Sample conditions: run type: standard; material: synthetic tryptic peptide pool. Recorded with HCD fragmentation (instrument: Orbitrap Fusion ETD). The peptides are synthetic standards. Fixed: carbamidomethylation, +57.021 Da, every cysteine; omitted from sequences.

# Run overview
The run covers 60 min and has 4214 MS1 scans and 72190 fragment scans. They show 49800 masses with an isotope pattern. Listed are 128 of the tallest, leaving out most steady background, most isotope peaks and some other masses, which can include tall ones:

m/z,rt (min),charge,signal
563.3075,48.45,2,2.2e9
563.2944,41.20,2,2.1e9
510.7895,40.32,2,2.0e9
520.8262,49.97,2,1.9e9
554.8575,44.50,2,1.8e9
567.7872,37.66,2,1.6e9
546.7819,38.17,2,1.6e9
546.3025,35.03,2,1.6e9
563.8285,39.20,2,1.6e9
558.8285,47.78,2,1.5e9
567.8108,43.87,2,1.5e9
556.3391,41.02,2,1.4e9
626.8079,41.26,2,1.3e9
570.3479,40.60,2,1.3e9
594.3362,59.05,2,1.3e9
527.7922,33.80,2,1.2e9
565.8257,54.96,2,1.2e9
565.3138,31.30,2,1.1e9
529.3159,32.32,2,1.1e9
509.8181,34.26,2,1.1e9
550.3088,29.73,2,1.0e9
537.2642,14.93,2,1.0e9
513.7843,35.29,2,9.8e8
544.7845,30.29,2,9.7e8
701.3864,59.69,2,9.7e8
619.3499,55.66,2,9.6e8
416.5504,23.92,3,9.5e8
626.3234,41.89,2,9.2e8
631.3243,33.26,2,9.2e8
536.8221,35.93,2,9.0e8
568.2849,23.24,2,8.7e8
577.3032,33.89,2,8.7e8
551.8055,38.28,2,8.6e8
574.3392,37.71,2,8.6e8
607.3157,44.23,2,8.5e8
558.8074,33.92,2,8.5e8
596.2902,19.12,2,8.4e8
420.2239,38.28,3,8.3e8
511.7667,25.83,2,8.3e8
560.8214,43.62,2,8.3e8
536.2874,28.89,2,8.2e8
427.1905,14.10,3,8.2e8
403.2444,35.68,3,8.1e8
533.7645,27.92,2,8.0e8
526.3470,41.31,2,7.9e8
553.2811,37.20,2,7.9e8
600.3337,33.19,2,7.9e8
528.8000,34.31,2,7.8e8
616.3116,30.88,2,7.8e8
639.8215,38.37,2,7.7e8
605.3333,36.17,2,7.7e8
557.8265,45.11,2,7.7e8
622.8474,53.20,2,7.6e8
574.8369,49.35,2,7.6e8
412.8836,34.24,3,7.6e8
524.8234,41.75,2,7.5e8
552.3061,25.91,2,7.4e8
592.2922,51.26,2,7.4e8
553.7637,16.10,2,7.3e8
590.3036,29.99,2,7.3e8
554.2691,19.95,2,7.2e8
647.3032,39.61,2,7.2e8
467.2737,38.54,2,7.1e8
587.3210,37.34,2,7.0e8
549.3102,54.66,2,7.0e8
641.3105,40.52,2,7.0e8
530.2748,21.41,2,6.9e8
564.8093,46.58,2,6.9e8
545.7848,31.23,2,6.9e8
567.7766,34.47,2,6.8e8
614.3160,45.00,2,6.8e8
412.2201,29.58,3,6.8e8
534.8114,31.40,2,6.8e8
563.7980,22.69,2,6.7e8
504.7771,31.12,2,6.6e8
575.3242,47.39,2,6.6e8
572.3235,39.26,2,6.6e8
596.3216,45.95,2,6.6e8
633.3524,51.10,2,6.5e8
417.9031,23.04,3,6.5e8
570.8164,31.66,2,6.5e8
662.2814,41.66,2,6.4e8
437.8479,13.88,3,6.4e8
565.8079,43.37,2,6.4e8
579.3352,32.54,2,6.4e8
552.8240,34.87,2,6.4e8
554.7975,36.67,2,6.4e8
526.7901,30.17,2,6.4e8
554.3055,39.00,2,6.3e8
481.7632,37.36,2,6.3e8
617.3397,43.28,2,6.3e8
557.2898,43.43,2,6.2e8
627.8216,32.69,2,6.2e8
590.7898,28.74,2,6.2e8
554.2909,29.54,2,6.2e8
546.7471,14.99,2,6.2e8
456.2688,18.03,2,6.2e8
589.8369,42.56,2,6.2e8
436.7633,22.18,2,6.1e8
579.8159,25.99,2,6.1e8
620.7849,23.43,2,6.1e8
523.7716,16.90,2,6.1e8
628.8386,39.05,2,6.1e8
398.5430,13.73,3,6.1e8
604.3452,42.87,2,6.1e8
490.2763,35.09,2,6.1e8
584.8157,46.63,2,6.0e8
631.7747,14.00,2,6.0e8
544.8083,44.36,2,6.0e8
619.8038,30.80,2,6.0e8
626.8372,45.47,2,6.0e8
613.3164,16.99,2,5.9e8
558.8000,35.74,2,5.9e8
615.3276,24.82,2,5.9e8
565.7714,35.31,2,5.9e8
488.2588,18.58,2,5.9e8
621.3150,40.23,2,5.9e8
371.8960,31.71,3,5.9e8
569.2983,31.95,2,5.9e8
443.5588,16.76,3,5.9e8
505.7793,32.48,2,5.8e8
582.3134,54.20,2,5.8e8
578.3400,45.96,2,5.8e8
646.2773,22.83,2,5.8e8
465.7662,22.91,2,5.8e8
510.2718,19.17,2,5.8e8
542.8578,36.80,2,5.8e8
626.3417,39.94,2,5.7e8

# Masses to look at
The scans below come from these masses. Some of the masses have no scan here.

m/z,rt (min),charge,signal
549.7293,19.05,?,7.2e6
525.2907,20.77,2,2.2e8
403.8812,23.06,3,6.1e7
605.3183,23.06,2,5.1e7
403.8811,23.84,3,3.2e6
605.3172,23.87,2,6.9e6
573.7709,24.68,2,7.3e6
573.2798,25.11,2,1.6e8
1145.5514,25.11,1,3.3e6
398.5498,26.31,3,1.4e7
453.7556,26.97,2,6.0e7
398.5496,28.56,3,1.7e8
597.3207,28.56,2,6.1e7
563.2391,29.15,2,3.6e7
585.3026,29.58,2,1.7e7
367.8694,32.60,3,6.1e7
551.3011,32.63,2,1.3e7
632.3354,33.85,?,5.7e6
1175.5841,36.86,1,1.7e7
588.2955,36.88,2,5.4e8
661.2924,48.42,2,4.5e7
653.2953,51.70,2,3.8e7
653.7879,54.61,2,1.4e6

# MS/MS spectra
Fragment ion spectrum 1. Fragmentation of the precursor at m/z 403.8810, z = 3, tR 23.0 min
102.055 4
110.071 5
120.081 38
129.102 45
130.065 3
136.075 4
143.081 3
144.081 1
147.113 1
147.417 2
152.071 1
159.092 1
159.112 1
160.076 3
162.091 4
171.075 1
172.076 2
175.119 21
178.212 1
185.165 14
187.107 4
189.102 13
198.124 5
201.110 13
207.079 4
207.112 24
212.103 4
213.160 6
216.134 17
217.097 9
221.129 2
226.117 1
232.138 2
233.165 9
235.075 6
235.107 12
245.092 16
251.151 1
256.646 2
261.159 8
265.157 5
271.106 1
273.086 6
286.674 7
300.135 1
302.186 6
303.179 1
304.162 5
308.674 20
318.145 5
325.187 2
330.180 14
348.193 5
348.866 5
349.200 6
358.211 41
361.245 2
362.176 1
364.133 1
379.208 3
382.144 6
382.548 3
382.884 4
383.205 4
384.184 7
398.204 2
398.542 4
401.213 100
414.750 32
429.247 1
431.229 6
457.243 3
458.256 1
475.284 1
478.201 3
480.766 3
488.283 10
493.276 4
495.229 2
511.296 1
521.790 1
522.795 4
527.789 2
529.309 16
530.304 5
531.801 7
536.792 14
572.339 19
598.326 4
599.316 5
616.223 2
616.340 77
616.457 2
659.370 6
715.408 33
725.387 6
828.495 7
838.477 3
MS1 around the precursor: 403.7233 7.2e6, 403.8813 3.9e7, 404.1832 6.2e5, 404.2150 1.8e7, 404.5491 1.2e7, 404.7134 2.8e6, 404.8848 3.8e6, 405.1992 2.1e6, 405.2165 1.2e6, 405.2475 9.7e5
Identified fragments:
- 102.055: immonium E
- 120.081: immonium F
- 159.112: internal-VS-CO
- 171.075: b2-CH4SO
- 175.119: y1
- 185.165: internal-LV-CO
- 187.107: internal-VS
- 198.124: internal-SK-H2O
- 201.110: y3++
- 207.079: a2
- 207.112: internal-SF-CO
- 213.160: internal-LV
- 216.134: internal-SK
- 217.097: internal-SF-H2O
- 233.165: internal-FL-CO
- 235.075: b2
- 235.107: internal-SF
- 256.646: y4-NH3++
- 261.159: internal-FL
- 265.157: y4++
- 304.162: y2
- 308.674: y5++
- 318.145: b3-CH4SO
- 330.180: internal-SFL-H2O
- 348.193: internal-SFL
- 349.200: y6-H2O++
- 358.211: y6++
- 364.133: b3-H2O
- 382.144: b3
- 382.548: p-CH4SO+++
- 382.884: p-CH4SO+++ isotope
- 383.205: y3-H2O
- 384.184: y3-NH3
- 398.204: p-NH3+++
- 401.213: y3
- 414.750: y7++
- 431.229: b4-CH4SO
- 488.283: y8++
- 495.229: b4
- 511.296: y4-H2O
- 522.795: y9-H2O++
- 529.309: y4
- 530.304: b5-CH4SO
- 531.801: y9++
- 598.326: y5-H2O
- 599.316: y5-NH3
- 616.340: y5
- 715.408: y6
- 828.495: y7
Call: M(ox)SFLVSKPER (0.99)

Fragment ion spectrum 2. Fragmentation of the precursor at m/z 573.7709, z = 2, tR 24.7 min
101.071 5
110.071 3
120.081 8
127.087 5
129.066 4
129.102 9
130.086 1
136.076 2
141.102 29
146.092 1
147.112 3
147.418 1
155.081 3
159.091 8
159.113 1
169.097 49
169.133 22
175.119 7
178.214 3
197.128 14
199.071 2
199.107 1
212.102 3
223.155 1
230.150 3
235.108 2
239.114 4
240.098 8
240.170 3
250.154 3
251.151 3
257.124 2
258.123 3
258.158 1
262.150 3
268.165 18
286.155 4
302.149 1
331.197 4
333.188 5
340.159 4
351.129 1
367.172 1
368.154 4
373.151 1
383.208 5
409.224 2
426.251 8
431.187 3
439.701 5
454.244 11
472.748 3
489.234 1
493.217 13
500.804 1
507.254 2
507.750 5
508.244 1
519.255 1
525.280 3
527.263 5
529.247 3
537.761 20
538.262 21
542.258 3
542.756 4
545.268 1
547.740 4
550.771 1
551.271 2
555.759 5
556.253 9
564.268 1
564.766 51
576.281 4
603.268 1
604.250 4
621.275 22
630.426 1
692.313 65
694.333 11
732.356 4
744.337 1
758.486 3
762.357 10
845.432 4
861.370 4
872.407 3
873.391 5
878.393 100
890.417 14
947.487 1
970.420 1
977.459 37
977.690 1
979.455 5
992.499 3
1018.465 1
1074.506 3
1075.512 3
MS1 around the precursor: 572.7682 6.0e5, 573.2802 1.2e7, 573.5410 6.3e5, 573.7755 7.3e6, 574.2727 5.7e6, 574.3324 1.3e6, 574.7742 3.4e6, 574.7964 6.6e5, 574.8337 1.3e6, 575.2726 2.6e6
Identified fragments:
- 101.071: immonium Q
- 141.102: a2
- 159.091: immonium W
- 169.097: b2
- 169.133: internal-PV-CO
- 175.119: y1
- 197.128: internal-PV
- 240.170: a3
- 250.154: b3-H2O
- 258.123: internal-WA
- 258.158: internal-VW-CO
- 262.150: y2
- 268.165: b3
- 286.155: internal-VW
- 333.188: y3
- 383.208: internal-PVW
- 426.251: a4
- 431.187: y7-NH3++
- 439.701: y7++
- 454.244: b4
- 489.234: y8++
- 493.217: y4
- 525.280: b5
- 529.247: y9-NH3++
- 537.761: y9++
- 538.262: y9++ isotope
- 564.268: p-H2O++
- 564.766: p-NH3++
- 603.268: y5-H2O
- 604.250: y5-NH3
- 621.275: y5
- 692.313: y6
- 861.370: y7-NH3
- 878.393: y7
- 977.459: y8
- 1074.506: y9
- 1075.512: y9 isotope
Call: APVWAQCASR as its M+1 isotope (0.90)

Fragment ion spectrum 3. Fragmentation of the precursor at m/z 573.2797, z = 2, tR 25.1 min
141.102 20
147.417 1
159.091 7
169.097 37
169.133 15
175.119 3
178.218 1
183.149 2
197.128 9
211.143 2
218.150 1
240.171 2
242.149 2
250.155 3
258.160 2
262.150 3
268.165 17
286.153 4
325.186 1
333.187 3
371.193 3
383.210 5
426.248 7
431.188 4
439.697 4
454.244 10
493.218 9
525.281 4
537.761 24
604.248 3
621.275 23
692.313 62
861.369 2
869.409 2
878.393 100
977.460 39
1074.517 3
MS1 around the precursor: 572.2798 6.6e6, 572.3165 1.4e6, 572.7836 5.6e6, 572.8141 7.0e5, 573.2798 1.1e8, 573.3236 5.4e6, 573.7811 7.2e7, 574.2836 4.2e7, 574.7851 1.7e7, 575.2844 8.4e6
Identified fragments:
- 141.102: a2
- 159.091: immonium W
- 169.097: b2
- 169.133: internal-PV-CO
- 175.119: y1
- 197.128: internal-PV
- 240.171: a3
- 250.155: b3-H2O
- 258.160: internal-VW-CO
- 262.150: y2
- 268.165: b3
- 286.153: internal-VW
- 333.187: y3
- 383.210: internal-PVW
- 426.248: a4
- 431.188: y7-NH3++
- 439.697: y7++
- 454.244: b4
- 493.218: y4
- 525.281: b5
- 537.761: y9++
- 604.248: y5-NH3
- 621.275: y5
- 692.313: y6
- 861.369: y7-NH3
- 878.393: y7
- 977.460: y8
- 1074.517: y9
Call: APVWAQCASR (0.99)

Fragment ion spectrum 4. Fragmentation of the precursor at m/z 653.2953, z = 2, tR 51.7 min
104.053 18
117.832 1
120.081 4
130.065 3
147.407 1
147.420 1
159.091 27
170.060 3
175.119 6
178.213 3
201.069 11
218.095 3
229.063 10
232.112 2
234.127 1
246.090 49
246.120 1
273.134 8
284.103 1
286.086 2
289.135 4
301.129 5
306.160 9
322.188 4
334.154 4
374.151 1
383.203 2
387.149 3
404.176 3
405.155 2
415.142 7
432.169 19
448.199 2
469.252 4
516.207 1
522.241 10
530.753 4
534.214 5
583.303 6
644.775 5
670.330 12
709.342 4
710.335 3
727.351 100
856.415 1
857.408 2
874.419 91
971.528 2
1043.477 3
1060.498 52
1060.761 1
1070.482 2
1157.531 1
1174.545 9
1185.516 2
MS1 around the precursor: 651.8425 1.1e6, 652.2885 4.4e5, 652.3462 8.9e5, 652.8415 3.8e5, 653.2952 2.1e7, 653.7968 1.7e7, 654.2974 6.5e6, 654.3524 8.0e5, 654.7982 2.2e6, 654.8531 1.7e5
Identified fragments:
- 104.053: immonium M
- 120.081: immonium F
- 159.091: immonium W
- 175.119: y1
- 218.095: a2
- 229.063: b2-NH3
- 246.090: b2
- 273.134: internal-NW-CO
- 301.129: internal-NW
- 306.160: internal-WF-CO
- 322.188: y2
- 334.154: internal-WF
- 404.176: a3
- 415.142: b3-NH3
- 432.169: b3
- 448.199: internal-NWF
- 469.252: y3
- 522.241: y8-NH3++
- 530.753: y8++
- 583.303: y4
- 644.775: p-NH3++
- 670.330: y5
- 709.342: y6-H2O
- 710.335: y6-H2O isotope
- 727.351: y6
- 856.415: y7-H2O
- 874.419: y7
- 1043.477: y8-NH3
- 1060.498: y8
- 1174.545: y9
Call: MNWFGSNFFR (0.99)

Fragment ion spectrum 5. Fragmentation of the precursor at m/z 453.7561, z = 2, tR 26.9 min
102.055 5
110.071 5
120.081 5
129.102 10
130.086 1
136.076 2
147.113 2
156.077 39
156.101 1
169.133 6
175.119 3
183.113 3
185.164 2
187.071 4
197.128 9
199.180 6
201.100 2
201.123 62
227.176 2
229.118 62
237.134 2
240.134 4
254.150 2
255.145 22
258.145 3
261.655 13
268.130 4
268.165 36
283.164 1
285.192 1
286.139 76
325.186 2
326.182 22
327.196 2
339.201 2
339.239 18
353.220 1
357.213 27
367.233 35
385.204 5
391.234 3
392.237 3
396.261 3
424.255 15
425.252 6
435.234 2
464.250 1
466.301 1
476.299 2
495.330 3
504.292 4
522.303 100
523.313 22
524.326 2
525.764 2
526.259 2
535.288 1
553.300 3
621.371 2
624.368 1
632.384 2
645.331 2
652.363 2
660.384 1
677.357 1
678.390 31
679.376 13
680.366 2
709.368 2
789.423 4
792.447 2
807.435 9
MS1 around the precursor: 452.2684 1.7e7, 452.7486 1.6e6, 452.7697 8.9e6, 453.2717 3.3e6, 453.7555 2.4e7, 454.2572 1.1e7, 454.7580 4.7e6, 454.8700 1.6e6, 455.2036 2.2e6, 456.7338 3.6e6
Identified fragments:
- 102.055: immonium E
- 110.071: immonium H
- 156.077: y1
- 169.133: internal-VP-CO
- 187.071: internal-EG
- 197.128: internal-VP
- 201.123: a2
- 229.118: b2
- 237.134: y2-H2O
- 254.150: internal-GVP
- 255.145: y2
- 258.145: a3
- 261.655: y5++
- 268.130: b3-H2O
- 268.165: internal-PVA
- 286.139: b3
- 326.182: y3
- 353.220: internal-GVPV
- 357.213: a4
- 367.233: internal-VPVA
- 385.204: b4
- 425.252: y4
- 464.250: b5-H2O
- 522.303: y5
- 523.313: y5 isotope
- 621.371: y6
- 624.368: a7
- 652.363: b7
- 678.390: y7
- 789.423: y8-H2O
- 807.435: y8
Call: VEGVPVAVH (0.99)

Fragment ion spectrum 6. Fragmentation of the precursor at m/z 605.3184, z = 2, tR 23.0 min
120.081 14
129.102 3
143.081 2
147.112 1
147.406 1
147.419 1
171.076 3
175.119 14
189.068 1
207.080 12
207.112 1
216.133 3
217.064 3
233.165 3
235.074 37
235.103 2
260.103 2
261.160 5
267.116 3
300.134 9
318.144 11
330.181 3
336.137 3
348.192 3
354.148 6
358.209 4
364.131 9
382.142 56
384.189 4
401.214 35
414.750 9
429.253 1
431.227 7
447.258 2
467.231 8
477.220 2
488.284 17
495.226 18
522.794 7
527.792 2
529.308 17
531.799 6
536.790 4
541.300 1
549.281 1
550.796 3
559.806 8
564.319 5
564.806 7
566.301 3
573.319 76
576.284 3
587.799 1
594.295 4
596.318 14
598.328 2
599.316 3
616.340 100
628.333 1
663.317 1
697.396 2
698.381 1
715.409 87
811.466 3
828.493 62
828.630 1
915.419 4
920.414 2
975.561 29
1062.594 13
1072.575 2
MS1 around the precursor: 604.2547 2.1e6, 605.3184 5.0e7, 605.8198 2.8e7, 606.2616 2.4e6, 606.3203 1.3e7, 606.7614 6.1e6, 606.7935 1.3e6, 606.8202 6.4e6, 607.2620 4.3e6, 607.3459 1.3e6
The same neutral mass as scan 1, in a different charge state and at about the same time. Recurring here: that scan's y4, y5, y6, y6++, y7, y7++, y8++ and y9++.
Identified fragments:
- 120.081: immonium F
- 171.076: b2-CH4SO
- 175.119: y1
- 207.080: a2
- 207.112: internal-SF-CO
- 216.133: internal-SK
- 217.064: b2-H2O
- 233.165: internal-FL-CO
- 235.074: b2
- 235.103: internal-SF
- 261.160: internal-FL
- 318.144: b3-CH4SO
- 330.181: internal-SFL-H2O
- 348.192: internal-SFL
- 354.148: a3
- 358.209: y6++
- 364.131: b3-H2O
- 382.142: b3
- 384.189: y3-NH3
- 401.214: y3
- 414.750: y7++
- 431.227: b4-CH4SO
- 447.258: internal-SFLV
- 467.231: a4
- 477.220: b4-H2O
- 488.284: y8++
- 495.226: b4
- 522.794: y9-H2O++
- 529.308: y4
- 531.799: y9++
- 566.301: a5
- 573.319: p-CH4SO++
- 576.284: b5-H2O
- 594.295: b5
- 596.318: p-H2O++
- 598.328: y5-H2O
- 599.316: y5-NH3
- 616.340: y5
- 663.317: b6-H2O
- 697.396: y6-H2O
- 698.381: y6-NH3
- 715.409: y6
- 811.466: y7-NH3
- 828.493: y7
- 975.561: y8
- 1062.594: y9
Call: M(ox)SFLVSKPER (0.99)

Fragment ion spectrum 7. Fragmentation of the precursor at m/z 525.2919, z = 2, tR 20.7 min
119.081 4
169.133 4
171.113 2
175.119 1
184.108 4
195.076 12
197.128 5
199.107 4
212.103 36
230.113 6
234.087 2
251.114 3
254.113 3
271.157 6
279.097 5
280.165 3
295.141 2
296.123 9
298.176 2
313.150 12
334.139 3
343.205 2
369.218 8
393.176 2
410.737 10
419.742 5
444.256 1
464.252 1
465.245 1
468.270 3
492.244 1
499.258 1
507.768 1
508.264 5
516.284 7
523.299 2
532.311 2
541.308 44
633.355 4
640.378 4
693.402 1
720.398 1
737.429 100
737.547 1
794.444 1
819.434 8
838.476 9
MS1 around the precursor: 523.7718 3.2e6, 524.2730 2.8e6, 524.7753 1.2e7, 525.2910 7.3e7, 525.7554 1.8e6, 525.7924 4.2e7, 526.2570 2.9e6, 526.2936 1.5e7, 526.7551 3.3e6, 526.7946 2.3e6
Identified fragments:
- 169.133: internal-PV-CO
- 171.113: internal-PT-CO
- 175.119: y1
- 184.108: a2
- 195.076: b2-NH3
- 197.128: internal-PV
- 199.107: internal-PT
- 212.103: b2
- 271.157: y5++
- 280.165: internal-TPV-H2O
- 295.141: b3-H2O
- 296.123: b3-NH3
- 298.176: internal-TPV
- 313.150: b3
- 343.205: y3
- 369.218: y7++
- 393.176: b4-NH3
- 410.737: y8-H2O++
- 419.742: y8++
- 444.256: y4
- 468.270: y9++
- 492.244: b5-NH3
- 516.284: p-H2O++
- 523.299: y5-H2O
- 541.308: y5
- 640.378: y6
- 720.398: y7-NH3
- 737.429: y7
- 838.476: y8
Call: NPTPVPTPAR (0.99)

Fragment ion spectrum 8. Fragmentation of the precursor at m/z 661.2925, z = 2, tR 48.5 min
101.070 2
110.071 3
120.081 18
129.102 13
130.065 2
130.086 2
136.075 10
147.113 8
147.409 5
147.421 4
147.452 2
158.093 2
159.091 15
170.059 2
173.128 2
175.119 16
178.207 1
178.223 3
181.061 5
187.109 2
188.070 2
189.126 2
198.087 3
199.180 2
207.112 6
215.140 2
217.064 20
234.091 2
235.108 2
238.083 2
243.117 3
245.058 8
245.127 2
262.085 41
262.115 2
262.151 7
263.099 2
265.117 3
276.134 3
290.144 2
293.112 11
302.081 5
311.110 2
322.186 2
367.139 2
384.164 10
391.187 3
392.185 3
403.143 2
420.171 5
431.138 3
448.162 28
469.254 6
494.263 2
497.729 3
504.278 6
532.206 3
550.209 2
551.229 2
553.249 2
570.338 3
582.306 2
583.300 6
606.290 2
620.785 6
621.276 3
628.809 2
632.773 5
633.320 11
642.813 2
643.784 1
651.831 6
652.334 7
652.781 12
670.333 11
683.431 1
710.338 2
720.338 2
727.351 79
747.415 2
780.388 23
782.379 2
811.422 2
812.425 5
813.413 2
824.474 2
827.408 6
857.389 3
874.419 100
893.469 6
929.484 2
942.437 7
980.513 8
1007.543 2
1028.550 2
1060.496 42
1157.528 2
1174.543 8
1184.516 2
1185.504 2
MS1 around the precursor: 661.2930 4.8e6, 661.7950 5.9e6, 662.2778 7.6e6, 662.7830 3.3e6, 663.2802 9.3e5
Compared with scan 4, the neutral mass is about 15.99 Da heavier. Recurring here: scan 4's y2, y3, y4, y5, y6, y7, y8 and y9. Moved by the same mass: that scan's b2 to 262.085, b3 to 448.162.
Identified fragments:
- 120.081: immonium F
- 158.093: y1-NH3
- 159.091: immonium W
- 175.119: y1
- 198.087: b2-CH4SO
- 234.091: a2
- 245.058: b2-NH3
- 262.085: b2
- 262.115: internal-NF
- 322.186: y2
- 384.164: b3-CH4SO
- 420.171: a3
- 431.138: b3-NH3
- 448.162: b3
- 469.254: y3
- 583.300: y4
- 652.781: p-NH3++
- 670.333: y5
- 727.351: y6
- 857.389: y7-NH3
- 874.419: y7
- 1060.496: y8
- 1157.528: y9-NH3
- 1174.543: y9
Call: M(ox)NWFGSNFFR (0.99)

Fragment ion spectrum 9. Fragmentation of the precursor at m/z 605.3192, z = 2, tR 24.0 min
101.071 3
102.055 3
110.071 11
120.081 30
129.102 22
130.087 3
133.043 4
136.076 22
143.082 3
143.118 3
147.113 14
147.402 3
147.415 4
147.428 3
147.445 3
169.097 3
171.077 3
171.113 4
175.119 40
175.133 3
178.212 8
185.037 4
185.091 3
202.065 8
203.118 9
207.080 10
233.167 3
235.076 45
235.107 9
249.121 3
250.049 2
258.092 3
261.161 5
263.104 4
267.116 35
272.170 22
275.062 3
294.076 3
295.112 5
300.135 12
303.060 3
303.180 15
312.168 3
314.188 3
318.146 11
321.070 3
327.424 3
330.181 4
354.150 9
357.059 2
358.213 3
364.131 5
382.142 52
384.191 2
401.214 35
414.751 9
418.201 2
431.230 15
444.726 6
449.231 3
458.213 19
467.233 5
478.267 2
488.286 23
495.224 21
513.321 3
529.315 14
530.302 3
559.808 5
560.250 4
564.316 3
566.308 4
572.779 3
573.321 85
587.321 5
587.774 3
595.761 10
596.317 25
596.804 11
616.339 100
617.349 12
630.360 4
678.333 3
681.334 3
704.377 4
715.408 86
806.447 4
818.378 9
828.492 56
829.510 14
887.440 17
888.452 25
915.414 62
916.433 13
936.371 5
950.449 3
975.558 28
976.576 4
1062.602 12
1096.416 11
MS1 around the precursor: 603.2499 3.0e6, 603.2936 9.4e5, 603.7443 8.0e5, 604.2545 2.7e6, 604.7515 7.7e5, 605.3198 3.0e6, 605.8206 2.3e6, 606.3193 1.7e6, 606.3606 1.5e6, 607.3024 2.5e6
The same precursor as scan 6. Recurring here: that scan's y5, y6, y6++, y7, y7++, y8, y8++ and y9.
Identified fragments:
- 102.055: immonium E
- 120.081: immonium F
- 171.077: b2-CH4SO
- 175.119: y1
- 207.080: a2
- 233.167: internal-FL-CO
- 235.076: b2
- 235.107: internal-SF
- 261.161: internal-FL
- 318.146: b3-CH4SO
- 354.150: a3
- 358.213: y6++
- 364.131: b3-H2O
- 382.142: b3
- 384.191: y3-NH3
- 401.214: y3
- 414.751: y7++
- 431.230: b4-CH4SO
- 444.726: b8-H2O++
- 467.233: a4
- 488.286: y8++
- 495.224: b4
- 529.315: y4
- 530.302: b5-CH4SO
- 573.321: p-CH4SO++
- 596.317: p-H2O++
- 596.804: p-NH3++
- 616.339: y5
- 617.349: y5 isotope
- 681.334: b6
- 715.408: y6
- 828.492: y7
- 888.452: b8-H2O
- 975.558: y8
- 976.576: y8 isotope
- 1062.602: y9
Call: M(ox)SFLVSKPER (0.99)

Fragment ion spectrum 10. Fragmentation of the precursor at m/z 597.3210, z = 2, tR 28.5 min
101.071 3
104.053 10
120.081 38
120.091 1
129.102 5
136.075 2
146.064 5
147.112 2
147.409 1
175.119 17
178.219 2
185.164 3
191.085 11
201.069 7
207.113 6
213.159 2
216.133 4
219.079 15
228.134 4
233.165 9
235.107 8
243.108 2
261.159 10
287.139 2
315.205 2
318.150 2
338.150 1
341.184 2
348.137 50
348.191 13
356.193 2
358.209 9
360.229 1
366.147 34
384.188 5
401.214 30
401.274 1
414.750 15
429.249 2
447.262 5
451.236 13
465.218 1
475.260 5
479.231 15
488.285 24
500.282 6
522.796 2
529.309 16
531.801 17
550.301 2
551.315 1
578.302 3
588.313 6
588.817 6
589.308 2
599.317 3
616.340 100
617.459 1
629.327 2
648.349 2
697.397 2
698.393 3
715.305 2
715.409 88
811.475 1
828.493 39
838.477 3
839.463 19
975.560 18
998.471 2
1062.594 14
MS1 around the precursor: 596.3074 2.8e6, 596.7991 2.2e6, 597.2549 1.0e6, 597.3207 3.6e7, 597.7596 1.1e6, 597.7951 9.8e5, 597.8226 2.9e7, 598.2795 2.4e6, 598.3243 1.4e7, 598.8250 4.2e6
Against scan 1, the neutral mass is about 15.99 Da lighter. Recurring here: that scan's y4, y5, y6, y6++, y7, y7++, y8++ and y9++. Moved by the same mass: scan 1's b2 to 219.079, b3 to 366.147, b4 to 479.231.
Identified fragments:
- 104.053: immonium M
- 120.081: immonium F
- 175.119: y1
- 185.164: internal-LV-CO
- 191.085: a2
- 201.069: b2-H2O
- 207.113: internal-SF-CO
- 213.159: internal-LV
- 216.133: internal-SK
- 219.079: b2
- 233.165: internal-FL-CO
- 235.107: internal-SF
- 261.159: internal-FL
- 315.205: internal-VSK
- 338.150: a3
- 348.137: b3-H2O
- 348.191: internal-SFL
- 358.209: y6++
- 360.229: internal-FLV
- 366.147: b3
- 384.188: y3-NH3
- 401.214: y3
- 414.750: y7++
- 447.262: internal-SFLV
- 451.236: a4
- 479.231: b4
- 488.285: y8++
- 522.796: y9-H2O++
- 529.309: y4
- 531.801: y9++
- 550.301: a5
- 578.302: b5
- 588.313: p-H2O++
- 588.817: p-H2O++ isotope
- 589.308: p-H2O++ 2nd isotope
- 599.317: y5-NH3
- 616.340: y5
- 697.397: y6-H2O
- 715.409: y6
- 828.493: y7
- 975.560: y8
- 1062.594: y9
Call: MSFLVSKPER (0.99)

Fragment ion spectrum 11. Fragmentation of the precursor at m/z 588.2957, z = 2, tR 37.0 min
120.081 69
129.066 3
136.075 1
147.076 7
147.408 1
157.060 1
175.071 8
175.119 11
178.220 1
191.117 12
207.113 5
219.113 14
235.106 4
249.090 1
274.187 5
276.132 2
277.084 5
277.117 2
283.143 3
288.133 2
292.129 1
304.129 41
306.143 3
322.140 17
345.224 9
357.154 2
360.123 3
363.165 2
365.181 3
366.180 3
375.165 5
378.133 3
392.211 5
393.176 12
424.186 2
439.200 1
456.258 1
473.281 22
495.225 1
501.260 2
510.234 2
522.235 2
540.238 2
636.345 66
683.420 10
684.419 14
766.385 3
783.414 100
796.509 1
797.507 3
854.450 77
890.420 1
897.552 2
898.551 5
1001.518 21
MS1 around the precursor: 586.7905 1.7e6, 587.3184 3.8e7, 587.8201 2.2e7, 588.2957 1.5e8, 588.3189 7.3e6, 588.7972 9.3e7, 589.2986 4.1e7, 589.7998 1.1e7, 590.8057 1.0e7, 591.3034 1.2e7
Identified fragments:
- 120.081: immonium F
- 136.075: immonium Y
- 147.076: a2
- 157.060: b2-H2O
- 175.071: b2
- 175.119: y1
- 191.117: internal-FA-CO
- 207.113: internal-SF-CO
- 219.113: internal-FA
- 235.106: internal-SF
- 274.187: y2
- 288.133: internal-SFA-H2O
- 292.129: internal-YQ
- 304.129: b3-H2O
- 306.143: internal-SFA
- 322.140: b3
- 345.224: y3
- 363.165: internal-YQA
- 365.181: a4
- 366.180: internal-FAF
- 375.165: b4-H2O
- 392.211: y6++
- 393.176: b4
- 439.200: internal-FYQ
- 456.258: y4-NH3
- 473.281: y4
- 501.260: y8++
- 510.234: internal-AFYQ
- 522.235: b5-H2O
- 636.345: y5
- 766.385: y6-NH3
- 783.414: y6
- 854.450: y7
- 1001.518: y8
Call: SSFAFYQAVR (0.99)

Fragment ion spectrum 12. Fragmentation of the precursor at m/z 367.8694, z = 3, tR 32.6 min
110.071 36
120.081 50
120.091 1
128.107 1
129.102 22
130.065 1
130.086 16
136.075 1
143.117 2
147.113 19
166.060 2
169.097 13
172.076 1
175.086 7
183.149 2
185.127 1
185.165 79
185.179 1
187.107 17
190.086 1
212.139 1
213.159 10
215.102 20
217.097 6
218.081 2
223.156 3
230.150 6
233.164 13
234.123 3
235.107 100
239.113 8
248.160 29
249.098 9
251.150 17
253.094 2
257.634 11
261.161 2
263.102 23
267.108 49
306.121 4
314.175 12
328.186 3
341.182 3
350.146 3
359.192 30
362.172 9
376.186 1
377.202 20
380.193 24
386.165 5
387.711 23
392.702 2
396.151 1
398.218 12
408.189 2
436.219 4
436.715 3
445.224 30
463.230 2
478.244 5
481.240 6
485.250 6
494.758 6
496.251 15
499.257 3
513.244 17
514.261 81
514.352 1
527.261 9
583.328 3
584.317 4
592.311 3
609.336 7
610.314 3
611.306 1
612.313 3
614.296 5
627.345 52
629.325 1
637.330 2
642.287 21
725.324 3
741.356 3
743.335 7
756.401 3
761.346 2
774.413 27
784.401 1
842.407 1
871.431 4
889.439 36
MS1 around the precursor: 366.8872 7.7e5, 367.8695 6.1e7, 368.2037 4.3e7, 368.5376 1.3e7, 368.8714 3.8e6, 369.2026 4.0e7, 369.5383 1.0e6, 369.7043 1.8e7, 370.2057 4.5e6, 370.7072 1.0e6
Identified fragments:
- 110.071: immonium H
- 120.081: immonium F
- 129.102: y1-H2O
- 130.086: y1-NH3
- 147.113: y1
- 185.165: a2
- 187.107: internal-VD-CO
- 213.159: b2
- 215.102: internal-VD
- 223.156: internal-LH-CO
- 230.150: y2-H2O
- 233.164: internal-FL-CO
- 235.107: internal-DF-CO
- 239.113: internal-HE-CO
- 248.160: y2
- 249.098: internal-HE-H2O
- 251.150: internal-LH
- 257.634: y4++
- 261.161: internal-FL
- 263.102: internal-DF
- 267.108: internal-HE
- 314.175: y5++
- 328.186: b3
- 359.192: y3-H2O
- 362.172: internal-VDF
- 376.186: internal-DFL
- 377.202: y3
- 380.193: internal-LHE
- 387.711: y6++
- 398.218: internal-FLH
- 436.219: y7-H2O++
- 436.715: y7-NH3++
- 445.224: y7++
- 478.244: b8++
- 481.240: internal-LHET
- 494.758: y8++
- 496.251: y4-H2O
- 513.244: internal-DFLH
- 514.261: y4
- 527.261: internal-FLHE
- 609.336: y5-H2O
- 610.314: y5-NH3
- 627.345: y5
- 756.401: y6-H2O
- 774.413: y6
- 871.431: y7-H2O
- 889.439: y7
Call: LVDFLHETK (0.99)

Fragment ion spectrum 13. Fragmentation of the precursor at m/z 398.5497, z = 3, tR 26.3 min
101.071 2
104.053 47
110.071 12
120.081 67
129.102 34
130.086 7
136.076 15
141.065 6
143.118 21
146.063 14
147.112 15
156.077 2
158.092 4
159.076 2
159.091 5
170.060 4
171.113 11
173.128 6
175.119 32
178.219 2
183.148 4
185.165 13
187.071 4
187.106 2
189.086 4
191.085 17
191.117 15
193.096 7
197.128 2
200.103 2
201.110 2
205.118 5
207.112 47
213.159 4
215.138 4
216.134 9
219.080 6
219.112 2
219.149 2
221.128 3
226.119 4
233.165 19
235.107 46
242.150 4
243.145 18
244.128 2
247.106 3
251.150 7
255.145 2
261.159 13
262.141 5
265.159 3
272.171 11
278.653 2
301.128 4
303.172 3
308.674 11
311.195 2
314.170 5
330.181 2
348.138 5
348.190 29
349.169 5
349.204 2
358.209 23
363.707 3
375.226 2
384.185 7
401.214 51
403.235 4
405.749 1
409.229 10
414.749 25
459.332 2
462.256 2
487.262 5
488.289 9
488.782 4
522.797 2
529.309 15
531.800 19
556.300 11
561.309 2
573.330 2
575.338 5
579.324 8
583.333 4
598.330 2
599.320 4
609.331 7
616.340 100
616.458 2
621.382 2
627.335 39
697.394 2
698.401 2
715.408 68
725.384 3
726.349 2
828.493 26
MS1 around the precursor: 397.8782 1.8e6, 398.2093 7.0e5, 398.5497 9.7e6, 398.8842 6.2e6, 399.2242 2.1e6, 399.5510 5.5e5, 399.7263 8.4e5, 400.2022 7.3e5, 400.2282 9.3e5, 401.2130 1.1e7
Same neutral mass as scan 10, in a different charge state, but 2 min earlier. The peaks in common include scan 10's y4, y5, y6, y6++, y7, y7++, y8++ and y9++.
Identified fragments:
- 104.053: immonium M
- 120.081: immonium F
- 158.092: y1-NH3
- 175.119: y1
- 185.165: internal-LV-CO
- 187.106: internal-VS
- 191.085: a2
- 201.110: y3++
- 207.112: internal-SF-CO
- 213.159: internal-LV
- 216.134: internal-SK
- 219.080: b2
- 233.165: internal-FL-CO
- 235.107: internal-SF
- 261.159: internal-FL
- 265.159: y4++
- 308.674: y5++
- 330.181: internal-SFL-H2O
- 348.138: b3-H2O
- 348.190: internal-SFL
- 349.204: y6-H2O++
- 358.209: y6++
- 384.185: y3-NH3
- 401.214: y3
- 405.749: y7-H2O++
- 414.749: y7++
- 488.289: y8++
- 522.797: y9-H2O++
- 529.309: y4
- 531.800: y9++
- 598.330: y5-H2O
- 599.320: y5-NH3
- 616.340: y5
- 697.394: y6-H2O
- 715.408: y6
- 828.493: y7
Call: MSFLVSKPER (0.99)

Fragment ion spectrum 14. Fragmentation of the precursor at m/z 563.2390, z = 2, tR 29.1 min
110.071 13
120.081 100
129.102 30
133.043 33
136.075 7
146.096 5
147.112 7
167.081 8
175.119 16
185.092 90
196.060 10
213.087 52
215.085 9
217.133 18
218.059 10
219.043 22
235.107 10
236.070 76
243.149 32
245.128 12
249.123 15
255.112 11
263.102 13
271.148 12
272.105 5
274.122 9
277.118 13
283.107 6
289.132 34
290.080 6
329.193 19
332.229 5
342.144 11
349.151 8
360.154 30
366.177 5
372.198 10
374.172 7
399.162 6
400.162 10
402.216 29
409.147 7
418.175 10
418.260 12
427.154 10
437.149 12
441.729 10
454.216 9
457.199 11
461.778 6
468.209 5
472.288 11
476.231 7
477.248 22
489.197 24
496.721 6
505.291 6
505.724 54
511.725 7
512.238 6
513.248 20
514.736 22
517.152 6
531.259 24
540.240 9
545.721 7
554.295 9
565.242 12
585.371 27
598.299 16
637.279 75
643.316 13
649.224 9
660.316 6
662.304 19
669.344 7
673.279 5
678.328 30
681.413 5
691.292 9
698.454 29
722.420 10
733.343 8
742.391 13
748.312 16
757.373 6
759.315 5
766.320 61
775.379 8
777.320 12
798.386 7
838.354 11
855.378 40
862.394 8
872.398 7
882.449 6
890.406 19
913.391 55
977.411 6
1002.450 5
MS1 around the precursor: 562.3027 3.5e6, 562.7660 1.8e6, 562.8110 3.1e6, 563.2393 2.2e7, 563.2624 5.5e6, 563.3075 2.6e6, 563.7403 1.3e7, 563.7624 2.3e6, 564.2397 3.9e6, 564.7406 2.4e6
Identified fragments:
- 120.081: immonium F
- 133.043: immonium C(cam)
- 185.092: a2
- 213.087: b2
- 217.133: internal-PF-CO
- 218.059: y2-H2O
- 236.070: y2
- 245.128: internal-PF
- 249.123: internal-FE-CO
- 274.122: internal-IC
- 277.118: internal-FE
- 289.132: internal-CK
- 290.080: internal-EC
- 342.144: b3-H2O
- 349.151: y3
- 360.154: b3
- 374.172: internal-PFE
- 400.162: internal-ECK-H2O
- 402.216: internal-CKI
- 418.175: internal-ECK
- 437.149: internal-FEC
- 457.199: y7++
- 477.248: y4
- 489.197: b4
- 496.721: y8-H2O++
- 505.724: y8++
- 531.259: internal-ECKI
- 565.242: internal-FECK
- 637.279: y5
- 649.224: b5
- 662.304: internal-PFECK
- 748.312: y6-H2O
- 759.315: b6-H2O
- 766.320: y6
- 775.379: internal-PFECKI
- 777.320: b6
- 872.398: b7-H2O
- 890.406: b7
- 913.391: y7
Call: DPFECKICG (0.99)

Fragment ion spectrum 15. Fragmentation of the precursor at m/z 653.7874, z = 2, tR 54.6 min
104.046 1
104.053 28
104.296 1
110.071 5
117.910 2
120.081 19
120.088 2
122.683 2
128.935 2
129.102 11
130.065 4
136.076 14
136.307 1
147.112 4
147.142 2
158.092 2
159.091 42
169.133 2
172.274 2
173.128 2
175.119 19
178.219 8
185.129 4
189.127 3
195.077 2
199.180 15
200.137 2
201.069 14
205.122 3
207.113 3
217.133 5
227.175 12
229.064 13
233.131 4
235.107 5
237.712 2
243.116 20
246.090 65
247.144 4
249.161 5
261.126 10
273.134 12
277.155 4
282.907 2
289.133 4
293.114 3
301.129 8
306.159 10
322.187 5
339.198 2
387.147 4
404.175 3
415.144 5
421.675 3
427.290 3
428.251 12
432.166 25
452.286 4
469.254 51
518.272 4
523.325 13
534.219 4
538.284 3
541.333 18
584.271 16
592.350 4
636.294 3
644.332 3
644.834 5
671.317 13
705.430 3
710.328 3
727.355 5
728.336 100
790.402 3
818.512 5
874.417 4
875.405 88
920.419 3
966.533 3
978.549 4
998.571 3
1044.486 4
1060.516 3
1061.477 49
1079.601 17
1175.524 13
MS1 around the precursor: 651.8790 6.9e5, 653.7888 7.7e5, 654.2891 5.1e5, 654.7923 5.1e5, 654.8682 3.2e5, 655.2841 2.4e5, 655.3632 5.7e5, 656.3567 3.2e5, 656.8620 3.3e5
Against scan 4, the neutral mass is about 0.98 Da heavier. The peaks in common include scan 4's b2, b3, y1, y2 and y3. Shifted by that mass: that scan's y5 to 671.317, y6 to 728.336, y7 to 875.405, y8 to 1061.477, y9 to 1175.524.
Identified fragments:
- 104.053: immonium M
- 120.081: immonium F
- 158.092: y1-NH3
- 159.091: immonium W
- 175.119: y1
- 229.064: b2-NH3
- 246.090: b2
- 273.134: internal-NW-CO
- 301.129: internal-NW
- 322.187: y2
- 404.175: a3
- 415.144: b3-NH3
- 432.166: b3
- 469.254: y3
- 671.317: y5
- 710.328: y6-H2O
- 728.336: y6
- 875.405: y7
- 1061.477: y8
- 1175.524: y9
Call: MNWFGSN(deam)FFR (0.99)

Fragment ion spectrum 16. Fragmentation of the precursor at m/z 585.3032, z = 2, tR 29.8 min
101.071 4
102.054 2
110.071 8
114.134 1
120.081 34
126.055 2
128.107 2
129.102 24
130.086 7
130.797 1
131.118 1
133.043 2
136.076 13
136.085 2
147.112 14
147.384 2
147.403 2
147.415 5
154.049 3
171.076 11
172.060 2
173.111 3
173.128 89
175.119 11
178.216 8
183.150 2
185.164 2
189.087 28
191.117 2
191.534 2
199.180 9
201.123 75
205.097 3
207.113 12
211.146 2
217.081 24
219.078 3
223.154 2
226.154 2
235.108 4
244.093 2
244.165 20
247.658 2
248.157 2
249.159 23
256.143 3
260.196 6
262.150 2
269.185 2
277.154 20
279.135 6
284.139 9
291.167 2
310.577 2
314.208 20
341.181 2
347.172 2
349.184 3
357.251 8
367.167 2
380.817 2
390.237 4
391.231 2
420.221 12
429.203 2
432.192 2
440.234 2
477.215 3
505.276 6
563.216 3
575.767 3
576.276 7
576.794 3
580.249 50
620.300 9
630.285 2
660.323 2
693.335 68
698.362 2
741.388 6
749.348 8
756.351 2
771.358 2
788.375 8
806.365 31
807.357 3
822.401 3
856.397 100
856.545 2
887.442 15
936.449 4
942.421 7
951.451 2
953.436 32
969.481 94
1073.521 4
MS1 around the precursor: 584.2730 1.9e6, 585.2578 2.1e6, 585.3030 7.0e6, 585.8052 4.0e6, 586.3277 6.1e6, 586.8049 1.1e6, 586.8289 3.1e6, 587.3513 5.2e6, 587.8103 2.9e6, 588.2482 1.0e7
Identified fragments:
- 133.043: immonium C(cam)
- 136.076: immonium Y
- 173.128: a2
- 175.119: y1
- 201.123: b2
- 249.159: internal-IY-CO
- 262.150: y2
- 277.154: internal-IY
- 314.208: b3
- 347.172: y6++
- 349.184: y3
- 390.237: internal-IYI
- 420.221: y4
- 432.192: internal-ICAS
- 563.216: y5-NH3
- 576.794: p-NH3++
- 580.249: y5
- 693.335: y6
- 856.397: y7
- 969.481: y8
Call: TVIYICASSR (0.99)
Probably co-isolated: SEFGEDNFPK, charge 2, m/z 585.26; its peaks: y1 147.112, b2 217.081, y2 244.165, y3 391.231, y4 505.276, y5 620.300, y6 749.348, y7 806.365, y8 953.436

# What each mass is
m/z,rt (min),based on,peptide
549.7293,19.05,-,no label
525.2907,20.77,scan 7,NPTPVPTPAR
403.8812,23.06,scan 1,M(ox)SFLVSKPER
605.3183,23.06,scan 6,M(ox)SFLVSKPER
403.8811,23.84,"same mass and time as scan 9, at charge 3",M(ox)SFLVSKPER
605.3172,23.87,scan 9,M(ox)SFLVSKPER
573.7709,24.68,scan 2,APVWAQCASR as its M+1 isotope
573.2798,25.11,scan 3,APVWAQCASR
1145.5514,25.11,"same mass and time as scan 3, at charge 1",APVWAQCASR
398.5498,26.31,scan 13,MSFLVSKPER
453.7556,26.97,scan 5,VEGVPVAVH
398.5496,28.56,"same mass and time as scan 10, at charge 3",MSFLVSKPER
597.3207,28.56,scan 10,MSFLVSKPER
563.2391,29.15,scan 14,DPFECKICG
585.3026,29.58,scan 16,TVIYICASSR
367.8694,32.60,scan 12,LVDFLHETK
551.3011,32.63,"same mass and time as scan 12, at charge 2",LVDFLHETK
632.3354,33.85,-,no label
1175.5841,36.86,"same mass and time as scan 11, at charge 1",SSFAFYQAVR
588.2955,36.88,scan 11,SSFAFYQAVR
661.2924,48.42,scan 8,M(ox)NWFGSNFFR
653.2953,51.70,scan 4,MNWFGSNFFR
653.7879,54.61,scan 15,MNWFGSN(deam)FFR